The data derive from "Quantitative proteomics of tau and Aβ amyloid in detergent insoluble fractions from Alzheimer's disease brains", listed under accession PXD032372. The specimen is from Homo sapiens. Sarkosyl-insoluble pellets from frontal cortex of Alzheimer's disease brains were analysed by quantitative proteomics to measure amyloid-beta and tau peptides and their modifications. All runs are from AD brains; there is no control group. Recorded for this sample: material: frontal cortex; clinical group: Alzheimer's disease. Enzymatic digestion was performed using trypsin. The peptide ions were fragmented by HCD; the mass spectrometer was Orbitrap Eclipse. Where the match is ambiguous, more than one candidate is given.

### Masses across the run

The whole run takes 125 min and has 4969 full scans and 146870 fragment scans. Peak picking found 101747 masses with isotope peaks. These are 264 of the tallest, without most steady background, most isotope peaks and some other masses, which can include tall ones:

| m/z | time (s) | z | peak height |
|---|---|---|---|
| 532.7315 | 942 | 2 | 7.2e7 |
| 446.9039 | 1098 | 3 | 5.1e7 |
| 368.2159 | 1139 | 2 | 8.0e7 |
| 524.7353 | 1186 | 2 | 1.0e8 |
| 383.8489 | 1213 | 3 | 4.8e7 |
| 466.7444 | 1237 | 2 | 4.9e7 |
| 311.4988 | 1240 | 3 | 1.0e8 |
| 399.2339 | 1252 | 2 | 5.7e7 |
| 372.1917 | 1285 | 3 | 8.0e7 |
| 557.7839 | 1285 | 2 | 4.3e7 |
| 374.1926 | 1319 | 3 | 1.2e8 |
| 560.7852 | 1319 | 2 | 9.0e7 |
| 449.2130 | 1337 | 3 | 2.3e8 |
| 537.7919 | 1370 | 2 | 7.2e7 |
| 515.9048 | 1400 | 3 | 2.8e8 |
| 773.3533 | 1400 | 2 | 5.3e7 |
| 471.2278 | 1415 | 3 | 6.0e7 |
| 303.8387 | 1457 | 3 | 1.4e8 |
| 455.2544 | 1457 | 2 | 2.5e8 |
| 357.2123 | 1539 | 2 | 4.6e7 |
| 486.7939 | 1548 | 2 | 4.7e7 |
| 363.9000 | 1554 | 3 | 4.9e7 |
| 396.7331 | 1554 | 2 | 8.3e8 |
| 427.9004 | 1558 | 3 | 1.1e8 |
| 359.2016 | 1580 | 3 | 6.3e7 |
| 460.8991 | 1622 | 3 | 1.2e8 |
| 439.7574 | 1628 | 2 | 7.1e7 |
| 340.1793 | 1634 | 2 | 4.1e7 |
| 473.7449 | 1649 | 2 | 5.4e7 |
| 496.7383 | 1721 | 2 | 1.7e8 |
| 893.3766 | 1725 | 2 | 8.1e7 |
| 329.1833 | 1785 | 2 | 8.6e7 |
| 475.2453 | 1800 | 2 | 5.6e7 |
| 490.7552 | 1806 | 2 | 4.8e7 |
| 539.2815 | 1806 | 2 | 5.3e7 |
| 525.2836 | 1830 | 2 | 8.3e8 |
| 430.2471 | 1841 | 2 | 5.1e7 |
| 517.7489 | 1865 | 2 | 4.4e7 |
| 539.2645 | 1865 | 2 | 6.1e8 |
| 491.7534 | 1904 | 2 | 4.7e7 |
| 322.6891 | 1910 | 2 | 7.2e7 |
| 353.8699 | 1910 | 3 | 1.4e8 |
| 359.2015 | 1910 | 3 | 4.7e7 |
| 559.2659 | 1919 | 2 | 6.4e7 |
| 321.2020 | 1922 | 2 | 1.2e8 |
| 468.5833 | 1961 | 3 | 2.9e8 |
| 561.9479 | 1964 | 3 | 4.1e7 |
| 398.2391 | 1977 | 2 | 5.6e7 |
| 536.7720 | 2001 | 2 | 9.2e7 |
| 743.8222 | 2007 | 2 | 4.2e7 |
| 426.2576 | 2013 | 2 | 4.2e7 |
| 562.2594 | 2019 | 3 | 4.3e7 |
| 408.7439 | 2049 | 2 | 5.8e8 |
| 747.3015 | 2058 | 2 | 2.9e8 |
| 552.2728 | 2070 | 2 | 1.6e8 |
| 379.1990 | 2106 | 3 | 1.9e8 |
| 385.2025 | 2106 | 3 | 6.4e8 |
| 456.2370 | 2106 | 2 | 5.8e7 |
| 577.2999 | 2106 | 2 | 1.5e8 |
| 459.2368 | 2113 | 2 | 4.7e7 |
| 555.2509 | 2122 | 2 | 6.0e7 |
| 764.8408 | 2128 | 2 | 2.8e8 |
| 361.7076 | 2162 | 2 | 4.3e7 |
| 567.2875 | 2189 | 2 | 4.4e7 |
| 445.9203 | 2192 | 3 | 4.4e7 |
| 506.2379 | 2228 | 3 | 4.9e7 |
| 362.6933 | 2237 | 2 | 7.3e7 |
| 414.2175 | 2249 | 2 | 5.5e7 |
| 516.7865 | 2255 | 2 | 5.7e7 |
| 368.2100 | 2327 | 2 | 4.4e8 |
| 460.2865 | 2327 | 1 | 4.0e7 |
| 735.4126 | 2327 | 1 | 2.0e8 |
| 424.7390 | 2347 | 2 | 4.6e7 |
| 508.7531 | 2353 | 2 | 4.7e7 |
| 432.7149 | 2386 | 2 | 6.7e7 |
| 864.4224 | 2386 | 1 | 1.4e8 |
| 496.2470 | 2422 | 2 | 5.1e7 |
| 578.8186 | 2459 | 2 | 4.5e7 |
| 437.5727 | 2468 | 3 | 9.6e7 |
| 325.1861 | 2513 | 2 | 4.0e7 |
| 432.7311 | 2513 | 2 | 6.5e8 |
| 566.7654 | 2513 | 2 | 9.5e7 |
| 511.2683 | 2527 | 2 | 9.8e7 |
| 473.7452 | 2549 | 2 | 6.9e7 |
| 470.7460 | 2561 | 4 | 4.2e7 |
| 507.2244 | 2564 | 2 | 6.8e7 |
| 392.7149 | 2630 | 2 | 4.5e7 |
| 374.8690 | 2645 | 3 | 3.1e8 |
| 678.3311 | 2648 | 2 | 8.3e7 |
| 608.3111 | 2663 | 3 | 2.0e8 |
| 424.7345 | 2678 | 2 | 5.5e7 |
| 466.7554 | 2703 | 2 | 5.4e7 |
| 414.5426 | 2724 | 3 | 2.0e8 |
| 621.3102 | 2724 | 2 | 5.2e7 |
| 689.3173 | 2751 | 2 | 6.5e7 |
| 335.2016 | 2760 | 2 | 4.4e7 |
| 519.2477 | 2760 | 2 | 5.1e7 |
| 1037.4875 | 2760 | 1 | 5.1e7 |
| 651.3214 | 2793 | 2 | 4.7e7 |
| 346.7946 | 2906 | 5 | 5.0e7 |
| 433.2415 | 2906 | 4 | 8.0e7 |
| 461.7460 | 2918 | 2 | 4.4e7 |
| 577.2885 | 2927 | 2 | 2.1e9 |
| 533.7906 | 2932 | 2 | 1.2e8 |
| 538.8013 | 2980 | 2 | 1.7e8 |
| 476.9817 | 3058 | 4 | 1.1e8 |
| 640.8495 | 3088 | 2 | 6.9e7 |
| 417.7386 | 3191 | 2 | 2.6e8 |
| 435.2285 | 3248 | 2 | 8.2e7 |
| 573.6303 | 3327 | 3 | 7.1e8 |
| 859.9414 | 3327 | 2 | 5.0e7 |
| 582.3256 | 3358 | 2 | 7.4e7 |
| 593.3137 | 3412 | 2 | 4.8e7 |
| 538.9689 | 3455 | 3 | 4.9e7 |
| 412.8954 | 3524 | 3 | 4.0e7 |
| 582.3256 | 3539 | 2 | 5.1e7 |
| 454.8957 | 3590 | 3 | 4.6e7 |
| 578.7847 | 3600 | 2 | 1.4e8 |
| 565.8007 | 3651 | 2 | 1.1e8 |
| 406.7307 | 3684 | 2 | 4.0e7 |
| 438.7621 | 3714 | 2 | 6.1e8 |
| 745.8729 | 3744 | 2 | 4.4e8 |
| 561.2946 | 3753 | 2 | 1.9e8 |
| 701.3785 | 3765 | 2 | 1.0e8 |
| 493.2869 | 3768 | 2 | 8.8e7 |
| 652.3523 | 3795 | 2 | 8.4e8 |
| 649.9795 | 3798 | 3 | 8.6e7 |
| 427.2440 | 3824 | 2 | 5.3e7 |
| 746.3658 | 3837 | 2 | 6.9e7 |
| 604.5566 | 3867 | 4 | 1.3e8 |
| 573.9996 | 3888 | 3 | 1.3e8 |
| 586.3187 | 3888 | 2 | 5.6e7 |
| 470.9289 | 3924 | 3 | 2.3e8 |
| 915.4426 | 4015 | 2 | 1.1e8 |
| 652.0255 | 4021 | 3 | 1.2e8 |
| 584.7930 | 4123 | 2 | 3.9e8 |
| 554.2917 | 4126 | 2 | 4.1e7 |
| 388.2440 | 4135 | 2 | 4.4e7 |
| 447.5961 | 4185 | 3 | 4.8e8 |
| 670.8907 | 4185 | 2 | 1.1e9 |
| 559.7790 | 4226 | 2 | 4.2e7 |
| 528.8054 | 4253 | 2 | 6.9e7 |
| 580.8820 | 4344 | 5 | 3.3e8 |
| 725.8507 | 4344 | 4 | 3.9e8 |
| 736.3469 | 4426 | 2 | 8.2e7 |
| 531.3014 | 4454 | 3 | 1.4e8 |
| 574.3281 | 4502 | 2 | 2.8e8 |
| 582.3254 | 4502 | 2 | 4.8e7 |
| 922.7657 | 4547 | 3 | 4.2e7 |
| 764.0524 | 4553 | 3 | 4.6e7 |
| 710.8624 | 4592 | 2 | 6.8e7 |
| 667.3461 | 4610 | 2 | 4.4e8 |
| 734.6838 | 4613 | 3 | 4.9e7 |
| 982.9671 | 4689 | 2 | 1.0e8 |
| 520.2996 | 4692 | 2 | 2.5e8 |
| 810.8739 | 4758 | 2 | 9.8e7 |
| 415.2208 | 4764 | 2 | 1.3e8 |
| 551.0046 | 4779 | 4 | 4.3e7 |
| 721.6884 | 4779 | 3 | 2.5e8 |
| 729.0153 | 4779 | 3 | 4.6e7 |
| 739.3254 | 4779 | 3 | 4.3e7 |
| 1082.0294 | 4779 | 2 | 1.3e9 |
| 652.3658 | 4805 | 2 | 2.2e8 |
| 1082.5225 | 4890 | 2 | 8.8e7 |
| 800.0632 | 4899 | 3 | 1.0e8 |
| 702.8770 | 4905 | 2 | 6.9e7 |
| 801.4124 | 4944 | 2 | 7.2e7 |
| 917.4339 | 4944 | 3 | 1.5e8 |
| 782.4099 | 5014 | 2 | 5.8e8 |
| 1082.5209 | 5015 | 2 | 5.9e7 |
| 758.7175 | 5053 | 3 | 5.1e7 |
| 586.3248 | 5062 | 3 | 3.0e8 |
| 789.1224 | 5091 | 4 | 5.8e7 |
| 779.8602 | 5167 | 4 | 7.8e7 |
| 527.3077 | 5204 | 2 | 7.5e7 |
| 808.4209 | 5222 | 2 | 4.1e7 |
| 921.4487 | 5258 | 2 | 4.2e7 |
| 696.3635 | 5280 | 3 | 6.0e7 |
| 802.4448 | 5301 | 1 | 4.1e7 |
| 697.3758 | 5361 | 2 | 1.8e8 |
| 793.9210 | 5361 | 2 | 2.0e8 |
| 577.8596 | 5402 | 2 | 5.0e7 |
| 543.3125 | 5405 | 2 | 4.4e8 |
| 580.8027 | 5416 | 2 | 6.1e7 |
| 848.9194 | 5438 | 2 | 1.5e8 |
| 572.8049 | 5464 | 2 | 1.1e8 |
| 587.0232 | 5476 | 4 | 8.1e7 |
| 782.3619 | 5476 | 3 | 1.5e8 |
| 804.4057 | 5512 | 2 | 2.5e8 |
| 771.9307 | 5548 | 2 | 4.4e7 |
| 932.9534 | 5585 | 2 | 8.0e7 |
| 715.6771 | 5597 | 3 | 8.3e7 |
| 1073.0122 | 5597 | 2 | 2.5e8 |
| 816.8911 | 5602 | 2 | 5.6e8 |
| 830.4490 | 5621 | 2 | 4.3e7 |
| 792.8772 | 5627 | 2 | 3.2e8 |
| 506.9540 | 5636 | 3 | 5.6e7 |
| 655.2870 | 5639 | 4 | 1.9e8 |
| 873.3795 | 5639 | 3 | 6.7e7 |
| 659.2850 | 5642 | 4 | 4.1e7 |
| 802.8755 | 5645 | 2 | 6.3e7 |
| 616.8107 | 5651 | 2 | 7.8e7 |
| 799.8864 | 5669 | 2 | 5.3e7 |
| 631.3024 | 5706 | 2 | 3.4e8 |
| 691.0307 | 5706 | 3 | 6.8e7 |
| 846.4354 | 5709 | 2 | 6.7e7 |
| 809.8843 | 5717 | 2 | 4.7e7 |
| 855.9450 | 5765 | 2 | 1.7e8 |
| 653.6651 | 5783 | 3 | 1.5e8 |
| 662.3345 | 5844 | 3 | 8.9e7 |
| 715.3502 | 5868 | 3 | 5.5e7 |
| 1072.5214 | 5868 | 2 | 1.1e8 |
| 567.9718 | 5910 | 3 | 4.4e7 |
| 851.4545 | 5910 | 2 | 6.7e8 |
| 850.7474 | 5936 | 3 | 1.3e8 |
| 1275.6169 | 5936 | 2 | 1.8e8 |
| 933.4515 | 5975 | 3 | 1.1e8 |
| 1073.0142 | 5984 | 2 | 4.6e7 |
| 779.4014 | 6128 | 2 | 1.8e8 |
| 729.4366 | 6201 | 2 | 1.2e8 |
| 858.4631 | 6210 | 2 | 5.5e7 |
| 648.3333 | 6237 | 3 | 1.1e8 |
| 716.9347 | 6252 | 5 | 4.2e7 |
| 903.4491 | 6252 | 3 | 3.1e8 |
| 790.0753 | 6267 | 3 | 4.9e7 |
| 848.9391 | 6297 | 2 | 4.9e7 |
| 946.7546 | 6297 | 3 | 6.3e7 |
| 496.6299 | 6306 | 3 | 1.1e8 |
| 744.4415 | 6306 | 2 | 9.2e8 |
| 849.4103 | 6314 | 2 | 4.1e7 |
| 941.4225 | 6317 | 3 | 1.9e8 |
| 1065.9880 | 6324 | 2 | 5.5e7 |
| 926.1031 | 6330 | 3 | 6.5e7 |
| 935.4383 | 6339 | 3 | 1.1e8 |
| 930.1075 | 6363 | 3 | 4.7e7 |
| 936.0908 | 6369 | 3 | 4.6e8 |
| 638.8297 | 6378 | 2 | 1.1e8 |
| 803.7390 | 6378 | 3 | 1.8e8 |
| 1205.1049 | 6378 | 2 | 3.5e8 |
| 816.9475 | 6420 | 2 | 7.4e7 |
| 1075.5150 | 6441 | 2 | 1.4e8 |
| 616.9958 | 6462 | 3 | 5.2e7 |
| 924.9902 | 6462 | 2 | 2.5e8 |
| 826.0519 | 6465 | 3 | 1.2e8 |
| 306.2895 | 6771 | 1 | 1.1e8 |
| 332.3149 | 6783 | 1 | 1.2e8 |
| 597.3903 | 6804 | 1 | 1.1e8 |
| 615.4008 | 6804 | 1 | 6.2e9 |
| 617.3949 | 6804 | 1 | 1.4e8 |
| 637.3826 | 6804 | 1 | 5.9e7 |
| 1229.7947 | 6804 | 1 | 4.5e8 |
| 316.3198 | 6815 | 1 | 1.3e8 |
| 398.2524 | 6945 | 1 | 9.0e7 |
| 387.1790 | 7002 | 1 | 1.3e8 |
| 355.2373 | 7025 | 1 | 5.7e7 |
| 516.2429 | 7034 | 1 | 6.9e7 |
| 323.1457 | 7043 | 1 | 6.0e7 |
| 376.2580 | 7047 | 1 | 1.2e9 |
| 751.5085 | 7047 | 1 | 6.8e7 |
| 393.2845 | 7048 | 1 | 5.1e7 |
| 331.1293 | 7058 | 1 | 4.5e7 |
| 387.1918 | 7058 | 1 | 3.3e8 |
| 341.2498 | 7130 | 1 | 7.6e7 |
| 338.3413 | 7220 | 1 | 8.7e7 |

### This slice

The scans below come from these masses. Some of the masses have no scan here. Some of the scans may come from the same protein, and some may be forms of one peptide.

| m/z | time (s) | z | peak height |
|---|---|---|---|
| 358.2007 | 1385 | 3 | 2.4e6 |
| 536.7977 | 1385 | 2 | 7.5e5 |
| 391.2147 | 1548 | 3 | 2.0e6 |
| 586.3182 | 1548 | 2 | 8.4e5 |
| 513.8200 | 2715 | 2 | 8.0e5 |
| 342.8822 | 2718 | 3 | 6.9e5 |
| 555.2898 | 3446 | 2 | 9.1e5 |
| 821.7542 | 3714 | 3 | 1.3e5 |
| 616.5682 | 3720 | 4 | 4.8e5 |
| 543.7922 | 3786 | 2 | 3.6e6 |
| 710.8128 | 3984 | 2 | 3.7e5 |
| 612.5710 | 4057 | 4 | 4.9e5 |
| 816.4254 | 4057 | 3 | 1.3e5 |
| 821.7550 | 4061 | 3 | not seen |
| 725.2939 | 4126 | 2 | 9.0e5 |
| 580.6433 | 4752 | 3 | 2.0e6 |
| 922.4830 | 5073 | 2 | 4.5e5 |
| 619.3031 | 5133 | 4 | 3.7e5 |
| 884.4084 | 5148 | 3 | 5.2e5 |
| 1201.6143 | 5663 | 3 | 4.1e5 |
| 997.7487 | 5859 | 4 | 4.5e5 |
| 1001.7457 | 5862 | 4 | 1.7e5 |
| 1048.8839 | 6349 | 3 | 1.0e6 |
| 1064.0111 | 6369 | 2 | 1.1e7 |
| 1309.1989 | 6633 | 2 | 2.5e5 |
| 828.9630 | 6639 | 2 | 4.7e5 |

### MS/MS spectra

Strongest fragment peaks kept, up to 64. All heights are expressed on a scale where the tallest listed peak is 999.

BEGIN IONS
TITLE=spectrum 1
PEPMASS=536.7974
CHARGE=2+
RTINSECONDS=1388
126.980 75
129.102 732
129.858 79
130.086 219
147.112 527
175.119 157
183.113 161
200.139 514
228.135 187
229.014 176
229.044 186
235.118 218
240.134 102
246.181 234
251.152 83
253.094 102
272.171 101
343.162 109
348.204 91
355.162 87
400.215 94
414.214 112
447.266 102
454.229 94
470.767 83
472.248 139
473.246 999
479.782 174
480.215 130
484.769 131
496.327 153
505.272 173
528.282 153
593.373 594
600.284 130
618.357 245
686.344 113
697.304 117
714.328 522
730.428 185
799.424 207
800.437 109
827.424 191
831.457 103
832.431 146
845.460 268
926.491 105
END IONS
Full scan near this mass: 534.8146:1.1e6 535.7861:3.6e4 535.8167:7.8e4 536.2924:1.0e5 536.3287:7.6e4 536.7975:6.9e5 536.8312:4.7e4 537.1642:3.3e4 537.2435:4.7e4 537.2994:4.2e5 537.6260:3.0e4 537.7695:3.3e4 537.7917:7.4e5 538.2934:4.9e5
Suggested sequence: NLDHPHIVK, confident
Protein: Protein-tyrosine kinase 2-beta (PTK2B, Q14289)
Annotated peaks:
129.102: y1-H2O
130.086: y1-NH3
147.112: y1
200.139: a2
228.135: b2
235.118: internal HP
246.181: y2
251.152: internal HI
253.094: internal DH
343.162: b3
348.204: internal PHI
414.214: b7^2
470.767: y8-H2O^2
479.782: y8^2
480.215: b4
496.327: y4
528.282: precursor-NH3^2
593.373: y5
697.304: b6-NH3
714.328: b6
730.428: y6
799.424: a7
827.424: b7
845.460: y7
926.491: b8

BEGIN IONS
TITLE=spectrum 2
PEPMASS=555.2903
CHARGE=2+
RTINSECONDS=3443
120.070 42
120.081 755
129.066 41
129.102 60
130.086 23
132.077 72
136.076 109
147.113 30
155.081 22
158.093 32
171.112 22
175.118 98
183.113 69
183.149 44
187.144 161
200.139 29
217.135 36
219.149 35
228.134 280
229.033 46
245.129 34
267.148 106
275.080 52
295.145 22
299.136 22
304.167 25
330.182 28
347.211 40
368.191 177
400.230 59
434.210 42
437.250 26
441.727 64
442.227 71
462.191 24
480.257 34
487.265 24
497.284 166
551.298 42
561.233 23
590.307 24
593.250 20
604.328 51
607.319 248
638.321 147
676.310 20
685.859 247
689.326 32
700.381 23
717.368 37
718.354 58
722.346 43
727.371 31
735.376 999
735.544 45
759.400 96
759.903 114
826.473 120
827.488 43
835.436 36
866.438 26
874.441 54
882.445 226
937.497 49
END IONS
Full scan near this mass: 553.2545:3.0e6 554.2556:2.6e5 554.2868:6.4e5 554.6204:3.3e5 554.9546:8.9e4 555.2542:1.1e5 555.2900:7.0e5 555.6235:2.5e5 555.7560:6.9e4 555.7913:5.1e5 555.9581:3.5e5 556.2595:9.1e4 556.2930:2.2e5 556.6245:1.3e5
Suggested sequence: AGVFPSNYVR, confident
Protein: Intersectin-1 (ITSN1, Q15811)
Annotated peaks:
120.081: immonium F
129.066: b2
136.076: immonium Y
158.093: y1-NH3
175.118: y1
200.139: a3
217.135: internal FP-CO
228.134: b3
245.129: internal FP
299.136: internal PSN
304.167: internal GVF
368.191: y6^2
437.250: y3
441.727: y7^2
442.227: y7^2 13C
551.298: y4
638.321: y5
717.368: y6-H2O
718.354: y6-NH3
735.376: y6
882.445: y7

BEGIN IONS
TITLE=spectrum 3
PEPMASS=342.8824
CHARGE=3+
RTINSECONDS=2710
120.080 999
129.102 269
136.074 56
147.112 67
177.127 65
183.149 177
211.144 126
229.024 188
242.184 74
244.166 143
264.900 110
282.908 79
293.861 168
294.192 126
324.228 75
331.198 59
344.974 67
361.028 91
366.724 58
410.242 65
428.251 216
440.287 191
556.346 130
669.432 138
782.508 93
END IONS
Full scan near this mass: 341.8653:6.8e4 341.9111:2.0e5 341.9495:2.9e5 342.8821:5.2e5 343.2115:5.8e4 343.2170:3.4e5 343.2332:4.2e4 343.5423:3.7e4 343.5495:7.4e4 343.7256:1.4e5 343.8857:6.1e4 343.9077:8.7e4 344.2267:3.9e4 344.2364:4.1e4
Suggested sequence: FPLLKPSPK, confident
Protein: Isoleucine--tRNA ligase, mitochondrial (IARS2, Q9NSE4)
Annotated peaks:
120.080: immonium F
129.102: y1-H2O
147.112: y1
183.149: internal PL-CO
211.144: internal PL
242.184: internal LK
244.166: y2
293.861: y8^3
324.228: internal PLL
331.198: y3
410.242: y4-H2O
428.251: y4
440.287: y8^2
556.346: y5
669.432: y6
782.508: y7

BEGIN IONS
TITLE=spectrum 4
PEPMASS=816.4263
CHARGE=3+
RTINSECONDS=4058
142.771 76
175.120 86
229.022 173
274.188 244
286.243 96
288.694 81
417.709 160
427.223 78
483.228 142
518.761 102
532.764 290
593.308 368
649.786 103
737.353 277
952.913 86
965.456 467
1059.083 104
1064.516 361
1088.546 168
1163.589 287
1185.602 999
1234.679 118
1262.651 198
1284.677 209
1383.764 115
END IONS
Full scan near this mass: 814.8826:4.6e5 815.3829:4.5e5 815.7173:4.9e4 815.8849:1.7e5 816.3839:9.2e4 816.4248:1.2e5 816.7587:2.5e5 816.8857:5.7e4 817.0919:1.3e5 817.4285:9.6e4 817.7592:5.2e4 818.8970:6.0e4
Suggested sequence: RPEGPAEPMVVVPVDVEKEDVR, probable
Protein: Protein-tyrosine kinase 2-beta (PTK2B, Q14289)
Annotated peaks:
175.120: y1
274.188: y2
417.709: b8^2
483.228: b9^2
532.764: b10^2
593.308: y10^2
737.353: b7
965.456: b9
1064.516: b10
1088.546: y9
1163.589: b11
1185.602: y10
1262.651: b12
1284.677: y11
1383.764: y12

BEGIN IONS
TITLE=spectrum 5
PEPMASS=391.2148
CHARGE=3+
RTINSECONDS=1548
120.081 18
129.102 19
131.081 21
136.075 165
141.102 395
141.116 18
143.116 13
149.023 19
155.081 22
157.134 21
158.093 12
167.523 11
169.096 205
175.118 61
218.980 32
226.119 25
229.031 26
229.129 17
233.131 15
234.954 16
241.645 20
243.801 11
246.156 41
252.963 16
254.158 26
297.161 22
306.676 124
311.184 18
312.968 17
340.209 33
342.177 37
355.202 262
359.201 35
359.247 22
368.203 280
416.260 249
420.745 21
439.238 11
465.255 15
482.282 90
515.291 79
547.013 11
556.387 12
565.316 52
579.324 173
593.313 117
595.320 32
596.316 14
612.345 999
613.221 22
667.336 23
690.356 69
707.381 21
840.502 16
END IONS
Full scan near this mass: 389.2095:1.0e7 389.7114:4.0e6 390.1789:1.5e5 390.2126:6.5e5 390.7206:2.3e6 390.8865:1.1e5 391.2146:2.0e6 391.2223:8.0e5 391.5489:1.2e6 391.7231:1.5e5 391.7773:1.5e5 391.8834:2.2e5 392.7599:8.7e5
Suggested sequence: RPGGPQYGIAR, confident
Protein: Protein-tyrosine kinase 2-beta (PTK2B, Q14289)
Annotated peaks:
136.075: immonium Y
158.093: y1-NH3
175.118: y1
229.129: y2-NH3
233.131: b5^2
246.156: y2
254.158: b2
297.161: b6^2
311.184: b3
340.209: a4
368.203: b4
416.260: y4
465.255: b5
565.316: a6
579.324: y5
593.313: b6
690.356: y6-NH3
707.381: y6

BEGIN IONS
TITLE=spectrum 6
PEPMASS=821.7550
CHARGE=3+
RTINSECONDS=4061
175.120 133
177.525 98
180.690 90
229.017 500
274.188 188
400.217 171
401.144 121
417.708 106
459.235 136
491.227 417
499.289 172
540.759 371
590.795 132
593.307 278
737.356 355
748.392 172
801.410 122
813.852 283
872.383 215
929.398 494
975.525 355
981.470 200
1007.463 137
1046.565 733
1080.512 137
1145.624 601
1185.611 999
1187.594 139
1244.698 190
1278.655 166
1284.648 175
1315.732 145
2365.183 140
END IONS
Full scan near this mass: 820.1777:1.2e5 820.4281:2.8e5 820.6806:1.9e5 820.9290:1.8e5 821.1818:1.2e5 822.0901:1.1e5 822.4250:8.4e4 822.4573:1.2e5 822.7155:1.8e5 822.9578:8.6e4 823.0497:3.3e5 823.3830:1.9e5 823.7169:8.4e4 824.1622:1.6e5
Against scan 4, the neutral mass is about 15.99 Da heavier. Recurring here: that scan's b7, b8^2, y1, y2, y10 and y10^2. Shifted by that mass, divided by the ion's charge: scan 4's b9^2 to 491.227, b10 to 1080.512, b10^2 to 540.759, b12 to 1278.655.
Suggested sequence: RPEGPAEPM(+15.99)VVVPVDVEKEDVR, probable
Protein: Protein-tyrosine kinase 2-beta (PTK2B, Q14289)
Annotated peaks:
175.120: y1
274.188: y2
417.708: b8^2
491.227: b9^2
540.759: b10^2
593.307: y10^2
737.356: b7
1080.512: b10
1185.611: y10
1278.655: b12
Likely interfering peptide: ISQAVVAQVTGISQSR, charge 2, m/z 822.46; its peaks: b4 400.217, b5 499.289, y7 748.392, y9 975.525, y10 1046.565, y11 1145.624, y12 1244.698, y13 1315.732

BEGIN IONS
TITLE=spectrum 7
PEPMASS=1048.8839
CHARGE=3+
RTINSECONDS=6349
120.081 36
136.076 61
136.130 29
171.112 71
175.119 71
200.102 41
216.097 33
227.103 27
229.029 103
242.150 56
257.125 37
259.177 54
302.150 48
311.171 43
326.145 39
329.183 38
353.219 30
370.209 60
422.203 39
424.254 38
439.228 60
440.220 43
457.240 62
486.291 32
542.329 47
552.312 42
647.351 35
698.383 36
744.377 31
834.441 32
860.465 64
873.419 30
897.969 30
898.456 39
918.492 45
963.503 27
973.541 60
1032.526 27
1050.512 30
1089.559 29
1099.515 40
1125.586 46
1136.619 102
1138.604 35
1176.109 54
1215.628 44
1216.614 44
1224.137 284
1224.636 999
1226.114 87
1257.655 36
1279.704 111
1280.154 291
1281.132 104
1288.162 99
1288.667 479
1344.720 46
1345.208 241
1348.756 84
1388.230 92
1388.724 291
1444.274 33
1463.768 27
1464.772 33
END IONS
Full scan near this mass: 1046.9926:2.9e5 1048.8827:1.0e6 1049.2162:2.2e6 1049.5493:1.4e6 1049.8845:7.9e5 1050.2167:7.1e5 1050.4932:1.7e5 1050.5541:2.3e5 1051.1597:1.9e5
Suggested sequence: LGAQSIQPTANLDRTDDLVYLNVMELVR, confident
Protein: Protein-tyrosine kinase 2-beta (PTK2B, Q14289)
Annotated peaks:
136.076: immonium Y
171.112: b2
175.119: y1
242.150: b3
257.125: internal GAQ
311.171: internal QSI-H2O
329.183: internal QSI
370.209: b4
439.228: b5-H2O
440.220: b5-NH3
457.240: b5
552.312: b6-H2O
647.351: y5
698.383: b7
860.465: y7
918.492: y15^2
973.541: y8
1032.526: y17^2
1089.559: y18^2
1136.619: y9
1215.628: y21-NH3^2
1224.137: y21^2
1288.162: y22^2
1344.720: y23^2
1348.756: y11
1388.230: y24^2
1388.724: y24^2 13C
1463.768: y12
1464.772: y12 13C

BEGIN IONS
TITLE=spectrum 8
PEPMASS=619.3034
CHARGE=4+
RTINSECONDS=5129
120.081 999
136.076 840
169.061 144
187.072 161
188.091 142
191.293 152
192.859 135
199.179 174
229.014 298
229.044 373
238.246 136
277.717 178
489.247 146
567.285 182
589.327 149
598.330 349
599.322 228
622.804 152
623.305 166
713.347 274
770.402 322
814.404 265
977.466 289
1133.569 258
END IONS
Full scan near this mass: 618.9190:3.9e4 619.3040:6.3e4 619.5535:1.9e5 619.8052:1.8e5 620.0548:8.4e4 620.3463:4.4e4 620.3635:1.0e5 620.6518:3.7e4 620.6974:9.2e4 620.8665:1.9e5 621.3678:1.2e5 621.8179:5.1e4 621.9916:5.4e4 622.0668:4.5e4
Suggested sequence: ILGEGFFGEVYEGVYTN(+0.98)HKGEK, possible
Protein: Protein-tyrosine kinase 2-beta (PTK2B, Q14289), if the peptide is right
Annotated peaks:
120.081: immonium F
136.076: immonium Y
169.061: internal GE-H2O
187.072: internal GE
199.179: a2
489.247: y8^2
567.285: y10^2
598.330: y5
599.322: b6-H2O
622.804: y11-H2O^2
623.305: y11-H2O^2 13C
713.347: y6
814.404: y7
977.466: y8
1133.569: y10

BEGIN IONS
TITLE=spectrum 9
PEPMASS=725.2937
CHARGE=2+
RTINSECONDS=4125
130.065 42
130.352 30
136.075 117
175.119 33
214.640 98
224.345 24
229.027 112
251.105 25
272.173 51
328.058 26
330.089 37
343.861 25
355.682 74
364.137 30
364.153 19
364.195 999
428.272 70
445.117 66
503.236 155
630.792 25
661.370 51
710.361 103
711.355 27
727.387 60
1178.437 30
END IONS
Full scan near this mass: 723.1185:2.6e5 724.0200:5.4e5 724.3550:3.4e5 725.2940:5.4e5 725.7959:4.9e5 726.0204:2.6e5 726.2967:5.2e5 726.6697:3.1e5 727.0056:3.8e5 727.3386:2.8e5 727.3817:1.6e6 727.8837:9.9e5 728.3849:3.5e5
Suggested sequence: C(+39.99)WDYDPSDRPR, likely
Protein: Protein-tyrosine kinase 2-beta (PTK2B, Q14289), if the peptide is right
Annotated peaks:
136.075: immonium Y
175.119: y1
272.173: y2
330.089: b2
355.682: y6-NH3^2
364.195: y6^2
428.272: y3
445.117: b3
503.236: y8^2
710.361: y6-NH3
727.387: y6
1178.437: b9

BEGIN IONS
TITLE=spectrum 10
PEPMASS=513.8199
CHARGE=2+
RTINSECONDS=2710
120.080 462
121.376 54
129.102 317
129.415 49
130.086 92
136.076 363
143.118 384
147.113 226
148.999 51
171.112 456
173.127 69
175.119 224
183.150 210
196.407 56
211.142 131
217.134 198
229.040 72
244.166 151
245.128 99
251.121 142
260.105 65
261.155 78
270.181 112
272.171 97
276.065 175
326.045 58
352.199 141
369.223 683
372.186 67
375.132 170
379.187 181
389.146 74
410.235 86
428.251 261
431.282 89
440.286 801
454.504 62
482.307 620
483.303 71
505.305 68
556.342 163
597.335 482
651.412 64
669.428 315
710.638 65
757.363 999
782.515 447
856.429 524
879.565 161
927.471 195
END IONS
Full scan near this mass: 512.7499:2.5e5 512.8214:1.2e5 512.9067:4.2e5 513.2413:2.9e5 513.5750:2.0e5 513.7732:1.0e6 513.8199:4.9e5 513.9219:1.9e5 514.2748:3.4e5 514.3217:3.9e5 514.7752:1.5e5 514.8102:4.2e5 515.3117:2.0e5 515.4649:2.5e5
Same neutral mass as scan 3, at another charge and at about the same time. Shared peaks include scan 3's y1, y2, y4, y5, y6, y7 and y8^2.
Suggested sequence: FPLLKPSPK, confident
Protein: Isoleucine--tRNA ligase, mitochondrial (IARS2, Q9NSE4)
Annotated peaks:
120.080: immonium F
129.102: y1-H2O
130.086: y1-NH3
147.113: y1
217.134: a2
244.166: y2
245.128: b2
410.235: y4-H2O
428.251: y4
431.282: y8-H2O^2
440.286: y8^2
505.305: precursor-NH3^2
556.342: y5
651.412: y6-H2O
669.428: y6
782.515: y7
879.565: y8

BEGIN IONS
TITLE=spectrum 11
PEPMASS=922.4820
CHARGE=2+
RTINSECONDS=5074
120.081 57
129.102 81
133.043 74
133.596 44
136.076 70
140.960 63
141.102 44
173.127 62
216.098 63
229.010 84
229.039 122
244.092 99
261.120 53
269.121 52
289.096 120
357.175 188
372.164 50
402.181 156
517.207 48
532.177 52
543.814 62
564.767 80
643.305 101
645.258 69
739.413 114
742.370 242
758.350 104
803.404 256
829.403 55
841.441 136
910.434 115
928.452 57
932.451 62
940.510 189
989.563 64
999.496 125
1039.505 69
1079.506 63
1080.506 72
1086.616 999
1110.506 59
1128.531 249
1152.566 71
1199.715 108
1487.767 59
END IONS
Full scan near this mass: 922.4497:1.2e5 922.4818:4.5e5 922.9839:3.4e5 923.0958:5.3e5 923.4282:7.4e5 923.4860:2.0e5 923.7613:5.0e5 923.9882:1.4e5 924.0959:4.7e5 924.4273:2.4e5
Suggested sequence: NELC(+57.02)QLPPEGYVVVVK, probable
Protein: Protein-tyrosine kinase 2-beta (PTK2B, Q14289)
Annotated peaks:
129.102: y1-H2O
133.043: immonium C(cam)
136.076: immonium Y
216.098: a2
244.092: b2
357.175: b3
402.181: internal LC(+57.02)Q
517.207: b4
543.814: y10^2
643.305: internal PPEGYV
645.258: b5
758.350: b6
989.563: y9
1086.616: y10
Likely interfering peptide: AYHEQLSVAEITNAC(+57.02)FEPANQM(+15.99)VK, charge 3, m/z 922.76; its peaks: b3 372.164, y7 803.404, b8 928.452, y8 932.451, b10 1128.531

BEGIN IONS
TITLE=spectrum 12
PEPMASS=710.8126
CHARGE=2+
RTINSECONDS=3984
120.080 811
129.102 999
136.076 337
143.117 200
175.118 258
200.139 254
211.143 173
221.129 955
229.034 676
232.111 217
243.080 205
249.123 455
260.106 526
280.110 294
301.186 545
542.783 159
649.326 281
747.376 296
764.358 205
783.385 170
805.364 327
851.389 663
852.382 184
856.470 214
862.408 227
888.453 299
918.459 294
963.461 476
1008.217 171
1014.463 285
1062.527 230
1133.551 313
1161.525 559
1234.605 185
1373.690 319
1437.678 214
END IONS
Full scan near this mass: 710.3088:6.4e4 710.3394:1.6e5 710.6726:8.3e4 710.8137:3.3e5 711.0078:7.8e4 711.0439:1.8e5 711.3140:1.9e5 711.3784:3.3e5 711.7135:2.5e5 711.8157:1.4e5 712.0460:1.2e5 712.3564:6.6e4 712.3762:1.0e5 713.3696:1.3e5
Suggested sequence: VC(+57.02)FYSN(+0.98)SFNPGK, probable; alternatively VC(+57.02)FYSNSFN(+0.98)PGK, unlikely
Same sequence; the site is what is uncertain.
Protein: Protein-tyrosine kinase 2-beta (PTK2B, Q14289)
Annotated peaks for the leading candidate:
120.080: immonium F
129.102: y1-H2O
136.076: immonium Y
232.111: a2
260.106: b2
301.186: y3
649.326: y6
764.358: y7
851.389: y8
1014.463: y9
1161.525: y10

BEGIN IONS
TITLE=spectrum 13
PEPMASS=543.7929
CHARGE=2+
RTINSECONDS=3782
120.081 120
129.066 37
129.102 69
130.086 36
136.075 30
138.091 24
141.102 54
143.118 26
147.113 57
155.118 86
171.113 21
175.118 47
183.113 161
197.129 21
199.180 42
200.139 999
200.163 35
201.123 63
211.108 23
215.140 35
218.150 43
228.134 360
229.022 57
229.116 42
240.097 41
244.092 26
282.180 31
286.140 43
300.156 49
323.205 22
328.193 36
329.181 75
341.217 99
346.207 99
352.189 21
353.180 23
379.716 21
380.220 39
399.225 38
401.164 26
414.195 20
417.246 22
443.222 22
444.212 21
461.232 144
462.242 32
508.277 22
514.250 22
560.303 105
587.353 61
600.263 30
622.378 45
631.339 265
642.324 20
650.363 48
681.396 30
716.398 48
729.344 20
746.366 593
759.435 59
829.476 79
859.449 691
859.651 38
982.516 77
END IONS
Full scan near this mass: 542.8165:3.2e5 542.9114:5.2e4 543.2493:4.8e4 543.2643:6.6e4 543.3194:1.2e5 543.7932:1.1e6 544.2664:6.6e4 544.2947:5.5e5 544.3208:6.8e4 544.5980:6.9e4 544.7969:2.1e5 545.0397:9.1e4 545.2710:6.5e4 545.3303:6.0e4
Suggested sequence: NLLDAVDQAK, confident
Protein: Protein-tyrosine kinase 2-beta (PTK2B, Q14289)
Annotated peaks:
129.102: y1-H2O
130.086: y1-NH3
143.118: internal AV-CO
147.113: y1
171.113: internal AV
200.139: a2
201.123: y2-NH3
211.108: b2-NH3
218.150: y2
228.134: b2
229.116: internal LD
244.092: internal DQ
286.140: internal DAV
300.156: internal LDA
323.205: b3-H2O
329.181: y3-NH3
341.217: b3
346.207: y3
399.225: internal LDAV
401.164: internal DAVD
414.195: internal AVDQ
443.222: y4-H2O
444.212: y4-NH3
461.232: y4
560.303: y5
631.339: y6
729.344: y7-NH3
746.366: y7
859.449: y8

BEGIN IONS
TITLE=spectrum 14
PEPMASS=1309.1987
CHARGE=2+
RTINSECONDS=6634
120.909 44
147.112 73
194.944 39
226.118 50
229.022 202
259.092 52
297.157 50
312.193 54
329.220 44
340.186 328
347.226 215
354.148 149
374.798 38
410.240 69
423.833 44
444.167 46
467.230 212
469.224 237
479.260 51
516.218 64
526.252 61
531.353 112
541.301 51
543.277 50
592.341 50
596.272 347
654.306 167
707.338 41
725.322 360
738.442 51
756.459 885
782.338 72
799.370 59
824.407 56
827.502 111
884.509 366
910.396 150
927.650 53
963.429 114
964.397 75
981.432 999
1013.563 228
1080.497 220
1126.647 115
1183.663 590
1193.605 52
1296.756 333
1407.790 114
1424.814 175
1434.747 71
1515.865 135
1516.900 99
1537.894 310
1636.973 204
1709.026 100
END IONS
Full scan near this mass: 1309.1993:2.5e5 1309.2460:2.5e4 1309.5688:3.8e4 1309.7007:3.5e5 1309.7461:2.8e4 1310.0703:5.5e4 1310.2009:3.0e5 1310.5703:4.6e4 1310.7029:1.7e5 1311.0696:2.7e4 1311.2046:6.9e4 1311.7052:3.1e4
Suggested sequence: C(+39.99)LPLEEGQAVLQLGIEGAPQALSIK, likely
Protein: Protein-tyrosine kinase 2-beta (PTK2B, Q14289), if the peptide is right
Annotated peaks:
147.112: y1
226.118: internal PQ
259.092: internal EE
297.157: internal APQ
329.220: y3-H2O
340.186: internal PLE
347.226: y3
354.148: b3
410.240: internal PQAL
467.230: b4
526.252: internal PLEEG
531.353: y5
592.341: y12^2
596.272: b5
654.306: internal PLEEGQ
725.322: b6
738.442: y7-H2O
756.459: y7
782.338: b7
827.502: y8
884.509: y9
910.396: b8
963.429: b9-H2O
964.397: b9-NH3
981.432: b9
1013.563: y10
1080.497: b10
1126.647: y11
1183.663: y12
1193.605: b11
1296.756: y13
1407.790: y14-NH3
1424.814: y14
1434.747: b13
1537.894: y15
1636.973: y16

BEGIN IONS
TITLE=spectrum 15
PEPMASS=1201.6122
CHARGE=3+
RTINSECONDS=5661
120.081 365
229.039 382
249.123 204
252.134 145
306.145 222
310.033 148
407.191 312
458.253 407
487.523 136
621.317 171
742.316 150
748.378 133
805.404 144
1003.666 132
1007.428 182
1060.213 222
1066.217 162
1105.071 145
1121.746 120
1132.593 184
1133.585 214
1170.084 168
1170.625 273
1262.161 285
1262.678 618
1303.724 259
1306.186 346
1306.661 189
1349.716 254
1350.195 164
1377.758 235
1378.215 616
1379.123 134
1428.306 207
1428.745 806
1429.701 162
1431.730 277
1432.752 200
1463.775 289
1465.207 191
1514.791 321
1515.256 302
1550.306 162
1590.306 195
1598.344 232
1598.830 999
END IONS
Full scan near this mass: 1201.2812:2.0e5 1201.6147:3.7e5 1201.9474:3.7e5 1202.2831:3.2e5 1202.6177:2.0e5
Suggested sequence: SAFTPATATGSSPSPVLGQ(+0.98)GEKVEGLQAQALYPWR, unlikely; alternatively SAFTPATATGSSPSPVLGQGEKVEGLQAQ(+0.98)ALYPWR, unlikely; alternatively SAFTPATATGSSPSPVLGQGEKVEGLQ(+0.98)AQALYPWR, unlikely
Same sequence; the site is what is uncertain.
Protein: Intersectin-1 (ITSN1, Q15811), if the peptide is right
Annotated peaks for the leading candidate:
120.081: immonium F
249.123: internal FT
306.145: b3
407.191: b4
458.253: y3
621.317: y4
1132.593: y9
1170.625: y21^2
1262.678: y23^2
1306.186: y24^2
1349.716: y25^2
1378.215: y26^2
1428.745: y27^2
1431.730: y12
1514.791: y29^2
1550.306: y30^2
1590.306: y31-NH3^2
1598.830: y31^2

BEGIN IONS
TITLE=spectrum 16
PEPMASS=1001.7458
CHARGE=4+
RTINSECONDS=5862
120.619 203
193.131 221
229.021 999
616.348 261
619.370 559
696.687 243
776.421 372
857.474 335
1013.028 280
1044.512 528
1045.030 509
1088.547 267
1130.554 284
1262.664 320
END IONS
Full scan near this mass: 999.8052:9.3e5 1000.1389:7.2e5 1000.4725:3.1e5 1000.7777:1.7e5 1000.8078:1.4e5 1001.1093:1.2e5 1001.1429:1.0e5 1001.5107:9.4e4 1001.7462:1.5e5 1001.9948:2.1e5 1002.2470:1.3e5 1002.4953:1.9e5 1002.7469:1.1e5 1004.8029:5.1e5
Suggested sequence: LQFQVPEGLC(+57.02)ASSPTLTSPM(+15.99)EYPSPVNSLHTPPLHR, possible
Protein: Protein-tyrosine kinase 2-beta (PTK2B, Q14289), if the peptide is right
Annotated peaks:
616.348: b5
619.370: y5
696.687: y18^3
776.421: y14^2
857.474: y7
1044.512: y18^2

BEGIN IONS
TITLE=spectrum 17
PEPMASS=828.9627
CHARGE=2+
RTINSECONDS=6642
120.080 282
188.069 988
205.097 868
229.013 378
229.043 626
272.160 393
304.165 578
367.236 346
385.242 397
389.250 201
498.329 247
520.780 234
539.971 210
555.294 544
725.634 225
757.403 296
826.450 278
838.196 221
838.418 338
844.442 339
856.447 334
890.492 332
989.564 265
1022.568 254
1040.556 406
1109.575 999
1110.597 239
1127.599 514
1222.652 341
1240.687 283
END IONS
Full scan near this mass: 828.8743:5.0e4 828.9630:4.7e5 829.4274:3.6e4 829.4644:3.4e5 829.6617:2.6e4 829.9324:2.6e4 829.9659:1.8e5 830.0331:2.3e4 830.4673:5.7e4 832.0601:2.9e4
Suggested sequence: LASLIDGSSPVSILVW, confident
Protein: Isoleucine--tRNA ligase, mitochondrial (IARS2, Q9NSE4)
Annotated peaks:
205.097: y1
272.160: b3
304.165: y2
367.236: b4-H2O
385.242: b4
498.329: b5
757.403: b8
844.442: b9
1022.568: b11-H2O
1040.556: b11
1109.575: b12-H2O
1127.599: b12
1222.652: b13-H2O
1240.687: b13

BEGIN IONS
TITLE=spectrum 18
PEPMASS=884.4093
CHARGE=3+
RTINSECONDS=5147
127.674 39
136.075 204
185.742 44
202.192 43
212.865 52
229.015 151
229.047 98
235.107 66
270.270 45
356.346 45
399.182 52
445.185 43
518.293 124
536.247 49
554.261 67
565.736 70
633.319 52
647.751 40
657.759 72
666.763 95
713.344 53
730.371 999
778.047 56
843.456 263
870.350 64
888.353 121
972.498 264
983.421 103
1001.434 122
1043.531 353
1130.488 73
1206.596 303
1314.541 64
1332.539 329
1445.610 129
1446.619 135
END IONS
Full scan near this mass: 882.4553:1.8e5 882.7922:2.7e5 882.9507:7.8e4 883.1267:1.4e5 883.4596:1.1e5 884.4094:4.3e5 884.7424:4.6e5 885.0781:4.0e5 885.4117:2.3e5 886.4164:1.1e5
Suggested sequence: SHLSESC(+57.02)SIESDIYAEIPDETLR, confident
Protein: Protein-tyrosine kinase 2-beta (PTK2B, Q14289)
Annotated peaks:
136.075: immonium Y
235.107: internal YA
518.293: y4
536.247: b5-H2O
554.261: b5
565.736: b10^2
633.319: y5
657.759: b12-H2O^2
666.763: b12^2
713.344: y6-NH3
730.371: y6
843.456: y7
870.350: b8-H2O
888.353: b8
972.498: y8
983.421: b9-H2O
1001.434: b9
1043.531: y9
1130.488: b10
1206.596: y10
1314.541: b12-H2O
1332.539: b12
1445.610: b13
1446.619: b13 13C

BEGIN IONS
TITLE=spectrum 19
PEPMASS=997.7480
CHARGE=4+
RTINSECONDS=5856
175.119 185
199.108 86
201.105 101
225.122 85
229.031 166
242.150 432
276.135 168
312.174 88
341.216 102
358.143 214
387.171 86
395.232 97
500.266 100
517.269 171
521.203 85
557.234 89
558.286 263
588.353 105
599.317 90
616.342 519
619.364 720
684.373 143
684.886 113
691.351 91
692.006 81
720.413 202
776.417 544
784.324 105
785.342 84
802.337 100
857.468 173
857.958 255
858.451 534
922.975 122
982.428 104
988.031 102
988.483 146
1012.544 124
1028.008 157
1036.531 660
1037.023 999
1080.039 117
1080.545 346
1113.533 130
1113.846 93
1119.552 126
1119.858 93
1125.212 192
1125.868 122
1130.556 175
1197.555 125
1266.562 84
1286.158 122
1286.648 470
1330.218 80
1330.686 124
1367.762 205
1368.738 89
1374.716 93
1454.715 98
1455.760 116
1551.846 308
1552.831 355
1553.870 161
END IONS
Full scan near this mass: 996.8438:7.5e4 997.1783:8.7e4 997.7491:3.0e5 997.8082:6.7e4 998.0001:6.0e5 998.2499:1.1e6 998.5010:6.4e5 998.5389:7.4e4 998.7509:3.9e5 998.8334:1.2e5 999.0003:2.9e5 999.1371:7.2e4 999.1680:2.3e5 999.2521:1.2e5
Suggested sequence: LQFQVPEGLC(+57.02)ASSPTLTSPMEYPSPVNSLHTPPLHR, probable
Protein: Protein-tyrosine kinase 2-beta (PTK2B, Q14289)
Annotated peaks:
175.119: y1
199.108: internal PT
225.122: b2-NH3
242.150: b2
276.135: internal QF
312.174: y2
358.143: internal PME
517.269: b4
521.203: internal PMEY
557.234: internal PEGLC(+57.02)
588.353: a5
599.317: b5-NH3
616.342: b5
619.364: y5
684.373: y12^2
691.351: y18^3
720.413: y6
776.417: y14^2
857.468: y7
857.958: y15^2
1012.544: b9
1028.008: y18-NH3^2
1036.531: y18^2
1037.023: y18^2 13C
1080.039: y19^2
1130.556: y20^2
1286.158: y23^2
1367.762: y12
1551.846: y14

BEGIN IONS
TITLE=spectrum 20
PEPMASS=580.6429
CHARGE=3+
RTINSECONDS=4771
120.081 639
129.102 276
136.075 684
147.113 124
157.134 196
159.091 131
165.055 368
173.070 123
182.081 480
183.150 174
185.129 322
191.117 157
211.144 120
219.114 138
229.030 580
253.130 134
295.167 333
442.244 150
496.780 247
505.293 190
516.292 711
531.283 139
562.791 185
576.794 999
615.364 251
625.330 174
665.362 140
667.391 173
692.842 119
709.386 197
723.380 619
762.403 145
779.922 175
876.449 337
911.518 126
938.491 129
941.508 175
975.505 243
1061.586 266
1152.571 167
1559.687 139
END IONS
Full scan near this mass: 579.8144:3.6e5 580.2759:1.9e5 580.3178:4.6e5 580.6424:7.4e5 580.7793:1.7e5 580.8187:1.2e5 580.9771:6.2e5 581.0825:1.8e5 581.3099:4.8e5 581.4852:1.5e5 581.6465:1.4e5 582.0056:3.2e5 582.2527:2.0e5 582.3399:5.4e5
Suggested sequence: GDRLPKPDLC(+57.02)PPVLY, confident
Protein: Protein-tyrosine kinase 2-beta (PTK2B, Q14289)
Annotated peaks:
136.075: immonium Y
182.081: y1
295.167: y2
442.244: b4
496.780: b9^2
576.794: b10^2
625.330: b11^2
667.391: b6
723.380: b13^2
779.922: b14^2
1152.571: b10

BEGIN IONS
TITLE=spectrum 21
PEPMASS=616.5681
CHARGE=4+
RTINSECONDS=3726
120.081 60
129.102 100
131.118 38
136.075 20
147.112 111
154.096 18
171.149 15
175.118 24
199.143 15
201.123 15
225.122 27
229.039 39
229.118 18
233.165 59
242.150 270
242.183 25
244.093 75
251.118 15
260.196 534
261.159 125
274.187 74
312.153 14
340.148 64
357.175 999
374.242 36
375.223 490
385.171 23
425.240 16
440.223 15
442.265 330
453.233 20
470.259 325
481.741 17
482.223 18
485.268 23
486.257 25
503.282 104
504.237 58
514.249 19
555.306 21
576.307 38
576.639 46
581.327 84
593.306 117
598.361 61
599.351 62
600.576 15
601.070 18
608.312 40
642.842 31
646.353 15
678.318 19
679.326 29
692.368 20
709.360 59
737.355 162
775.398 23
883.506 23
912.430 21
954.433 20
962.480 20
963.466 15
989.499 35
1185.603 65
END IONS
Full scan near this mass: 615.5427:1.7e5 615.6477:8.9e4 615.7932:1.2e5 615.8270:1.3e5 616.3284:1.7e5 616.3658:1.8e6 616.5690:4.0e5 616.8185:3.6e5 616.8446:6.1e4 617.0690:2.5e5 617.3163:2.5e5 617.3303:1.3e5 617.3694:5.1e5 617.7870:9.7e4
Same neutral mass as scan 6, at another charge, but 6 min earlier. Recurring here: scan 6's b7, y1, y2, y10 and y10^2.
Suggested sequence: RPEGPAEPM(+15.99)VVVPVDVEKEDVR, probable
Protein: Protein-tyrosine kinase 2-beta (PTK2B, Q14289)
Annotated peaks:
175.118: y1
251.118: y4-NH3^2
274.187: y2
440.223: b4
482.223: b9-H2O^2
576.307: y15^3
576.639: y15^3 13C
593.306: y10^2
608.312: b6
642.842: y11^2
646.353: y5
692.368: y12^2
709.360: a7
737.355: b7
775.398: y6
989.499: y8
1185.603: y10

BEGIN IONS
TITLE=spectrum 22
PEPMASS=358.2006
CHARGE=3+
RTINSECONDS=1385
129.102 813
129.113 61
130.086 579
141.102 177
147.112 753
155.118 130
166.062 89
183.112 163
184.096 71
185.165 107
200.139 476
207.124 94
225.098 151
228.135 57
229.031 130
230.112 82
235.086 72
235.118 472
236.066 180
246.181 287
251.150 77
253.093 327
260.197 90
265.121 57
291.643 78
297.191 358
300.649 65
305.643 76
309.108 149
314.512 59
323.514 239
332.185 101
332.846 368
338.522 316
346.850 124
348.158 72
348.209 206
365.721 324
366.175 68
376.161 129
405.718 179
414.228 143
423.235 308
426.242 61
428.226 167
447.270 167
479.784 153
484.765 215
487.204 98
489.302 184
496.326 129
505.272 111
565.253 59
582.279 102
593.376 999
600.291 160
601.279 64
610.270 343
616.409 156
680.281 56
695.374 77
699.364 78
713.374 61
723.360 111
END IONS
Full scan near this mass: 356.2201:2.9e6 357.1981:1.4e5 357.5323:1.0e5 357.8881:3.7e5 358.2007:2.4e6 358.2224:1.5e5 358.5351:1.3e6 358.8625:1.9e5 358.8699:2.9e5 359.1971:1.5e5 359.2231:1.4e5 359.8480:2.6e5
Same neutral mass as scan 1, in a different charge state and at about the same time. The peaks in common include that scan's b2, y1, y2, y4 and y5.
Suggested sequence: NLDHPHIVK, confident
Protein: Protein-tyrosine kinase 2-beta (PTK2B, Q14289)
Annotated peaks:
129.102: y1-H2O
130.086: y1-NH3
147.112: y1
200.139: a2
228.135: b2
246.181: y2
297.191: y5^2
365.721: y6^2
366.175: internal LDH
414.228: y7-H2O^2
423.235: y7^2
447.270: internal PHIV
487.204: internal DHPH
496.326: y4
593.376: y5

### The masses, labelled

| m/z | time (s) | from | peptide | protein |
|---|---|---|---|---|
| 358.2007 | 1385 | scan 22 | NLDHPHIVK | PTK2B |
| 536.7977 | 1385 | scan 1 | NLDHPHIVK | PTK2B |
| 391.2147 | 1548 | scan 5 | RPGGPQYGIAR | PTK2B |
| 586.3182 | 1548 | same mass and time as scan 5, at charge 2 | RPGGPQYGIAR | PTK2B |
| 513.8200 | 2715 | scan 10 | FPLLKPSPK | IARS2 |
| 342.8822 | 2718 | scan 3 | FPLLKPSPK | IARS2 |
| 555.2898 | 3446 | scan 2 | AGVFPSNYVR | ITSN1 |
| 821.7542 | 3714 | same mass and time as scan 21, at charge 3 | RPEGPAEPM(+15.99)VVVPVDVEKEDVR | PTK2B |
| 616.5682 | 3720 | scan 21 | RPEGPAEPM(+15.99)VVVPVDVEKEDVR | PTK2B |
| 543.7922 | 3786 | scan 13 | NLLDAVDQAK | PTK2B |
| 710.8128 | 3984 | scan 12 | VC(+57.02)FYSN(+0.98)SFNPGK (site uncertain) | PTK2B |
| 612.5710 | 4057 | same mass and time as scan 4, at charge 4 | RPEGPAEPMVVVPVDVEKEDVR | PTK2B |
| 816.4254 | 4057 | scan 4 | RPEGPAEPMVVVPVDVEKEDVR | PTK2B |
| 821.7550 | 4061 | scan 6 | RPEGPAEPM(+15.99)VVVPVDVEKEDVR | PTK2B |
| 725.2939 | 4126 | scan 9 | C(+39.99)WDYDPSDRPR (uncertain) | PTK2B, if the peptide is right |
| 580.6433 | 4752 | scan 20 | GDRLPKPDLC(+57.02)PPVLY | PTK2B |
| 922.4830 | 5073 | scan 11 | NELC(+57.02)QLPPEGYVVVVK | PTK2B |
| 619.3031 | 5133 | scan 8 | ILGEGFFGEVYEGVYTN(+0.98)HKGEK (uncertain) | PTK2B, if the peptide is right |
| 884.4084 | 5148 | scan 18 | SHLSESC(+57.02)SIESDIYAEIPDETLR | PTK2B |
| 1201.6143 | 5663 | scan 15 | SAFTPATATGSSPSPVLGQ(+0.98)GEKVEGLQAQALYPWR (only a guess) | ITSN1, if the peptide is right |
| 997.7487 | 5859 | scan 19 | LQFQVPEGLC(+57.02)ASSPTLTSPMEYPSPVNSLHTPPLHR | PTK2B |
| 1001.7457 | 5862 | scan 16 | LQFQVPEGLC(+57.02)ASSPTLTSPM(+15.99)EYPSPVNSLHTPPLHR (uncertain) | PTK2B, if the peptide is right |
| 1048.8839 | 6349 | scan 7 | LGAQSIQPTANLDRTDDLVYLNVMELVR | PTK2B |
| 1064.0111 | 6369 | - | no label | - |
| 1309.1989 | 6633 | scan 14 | C(+39.99)LPLEEGQAVLQLGIEGAPQALSIK (uncertain) | PTK2B, if the peptide is right |
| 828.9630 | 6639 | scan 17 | LASLIDGSSPVSILVW | IARS2 |

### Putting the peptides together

- Scans 1, 4, 5, 6, 7, 11, 12, 13, 18, 19, 20, 21 and 22: 10 peptides of Protein-tyrosine kinase 2-beta (PTK2B, Q14289). These scans cover residues 18-39, 43-54, 389-422, 480-488, 641-655, 735-770, 862-889, 896-911 and 989-998 of its 1009 residues. Scans 8, 9, 14 and 16 may belong here too.
- Scans 3, 10 and 17: 2 peptides of Isoleucine--tRNA ligase, mitochondrial (IARS2, Q9NSE4). These scans cover residues 273-297 of its 1012 residues.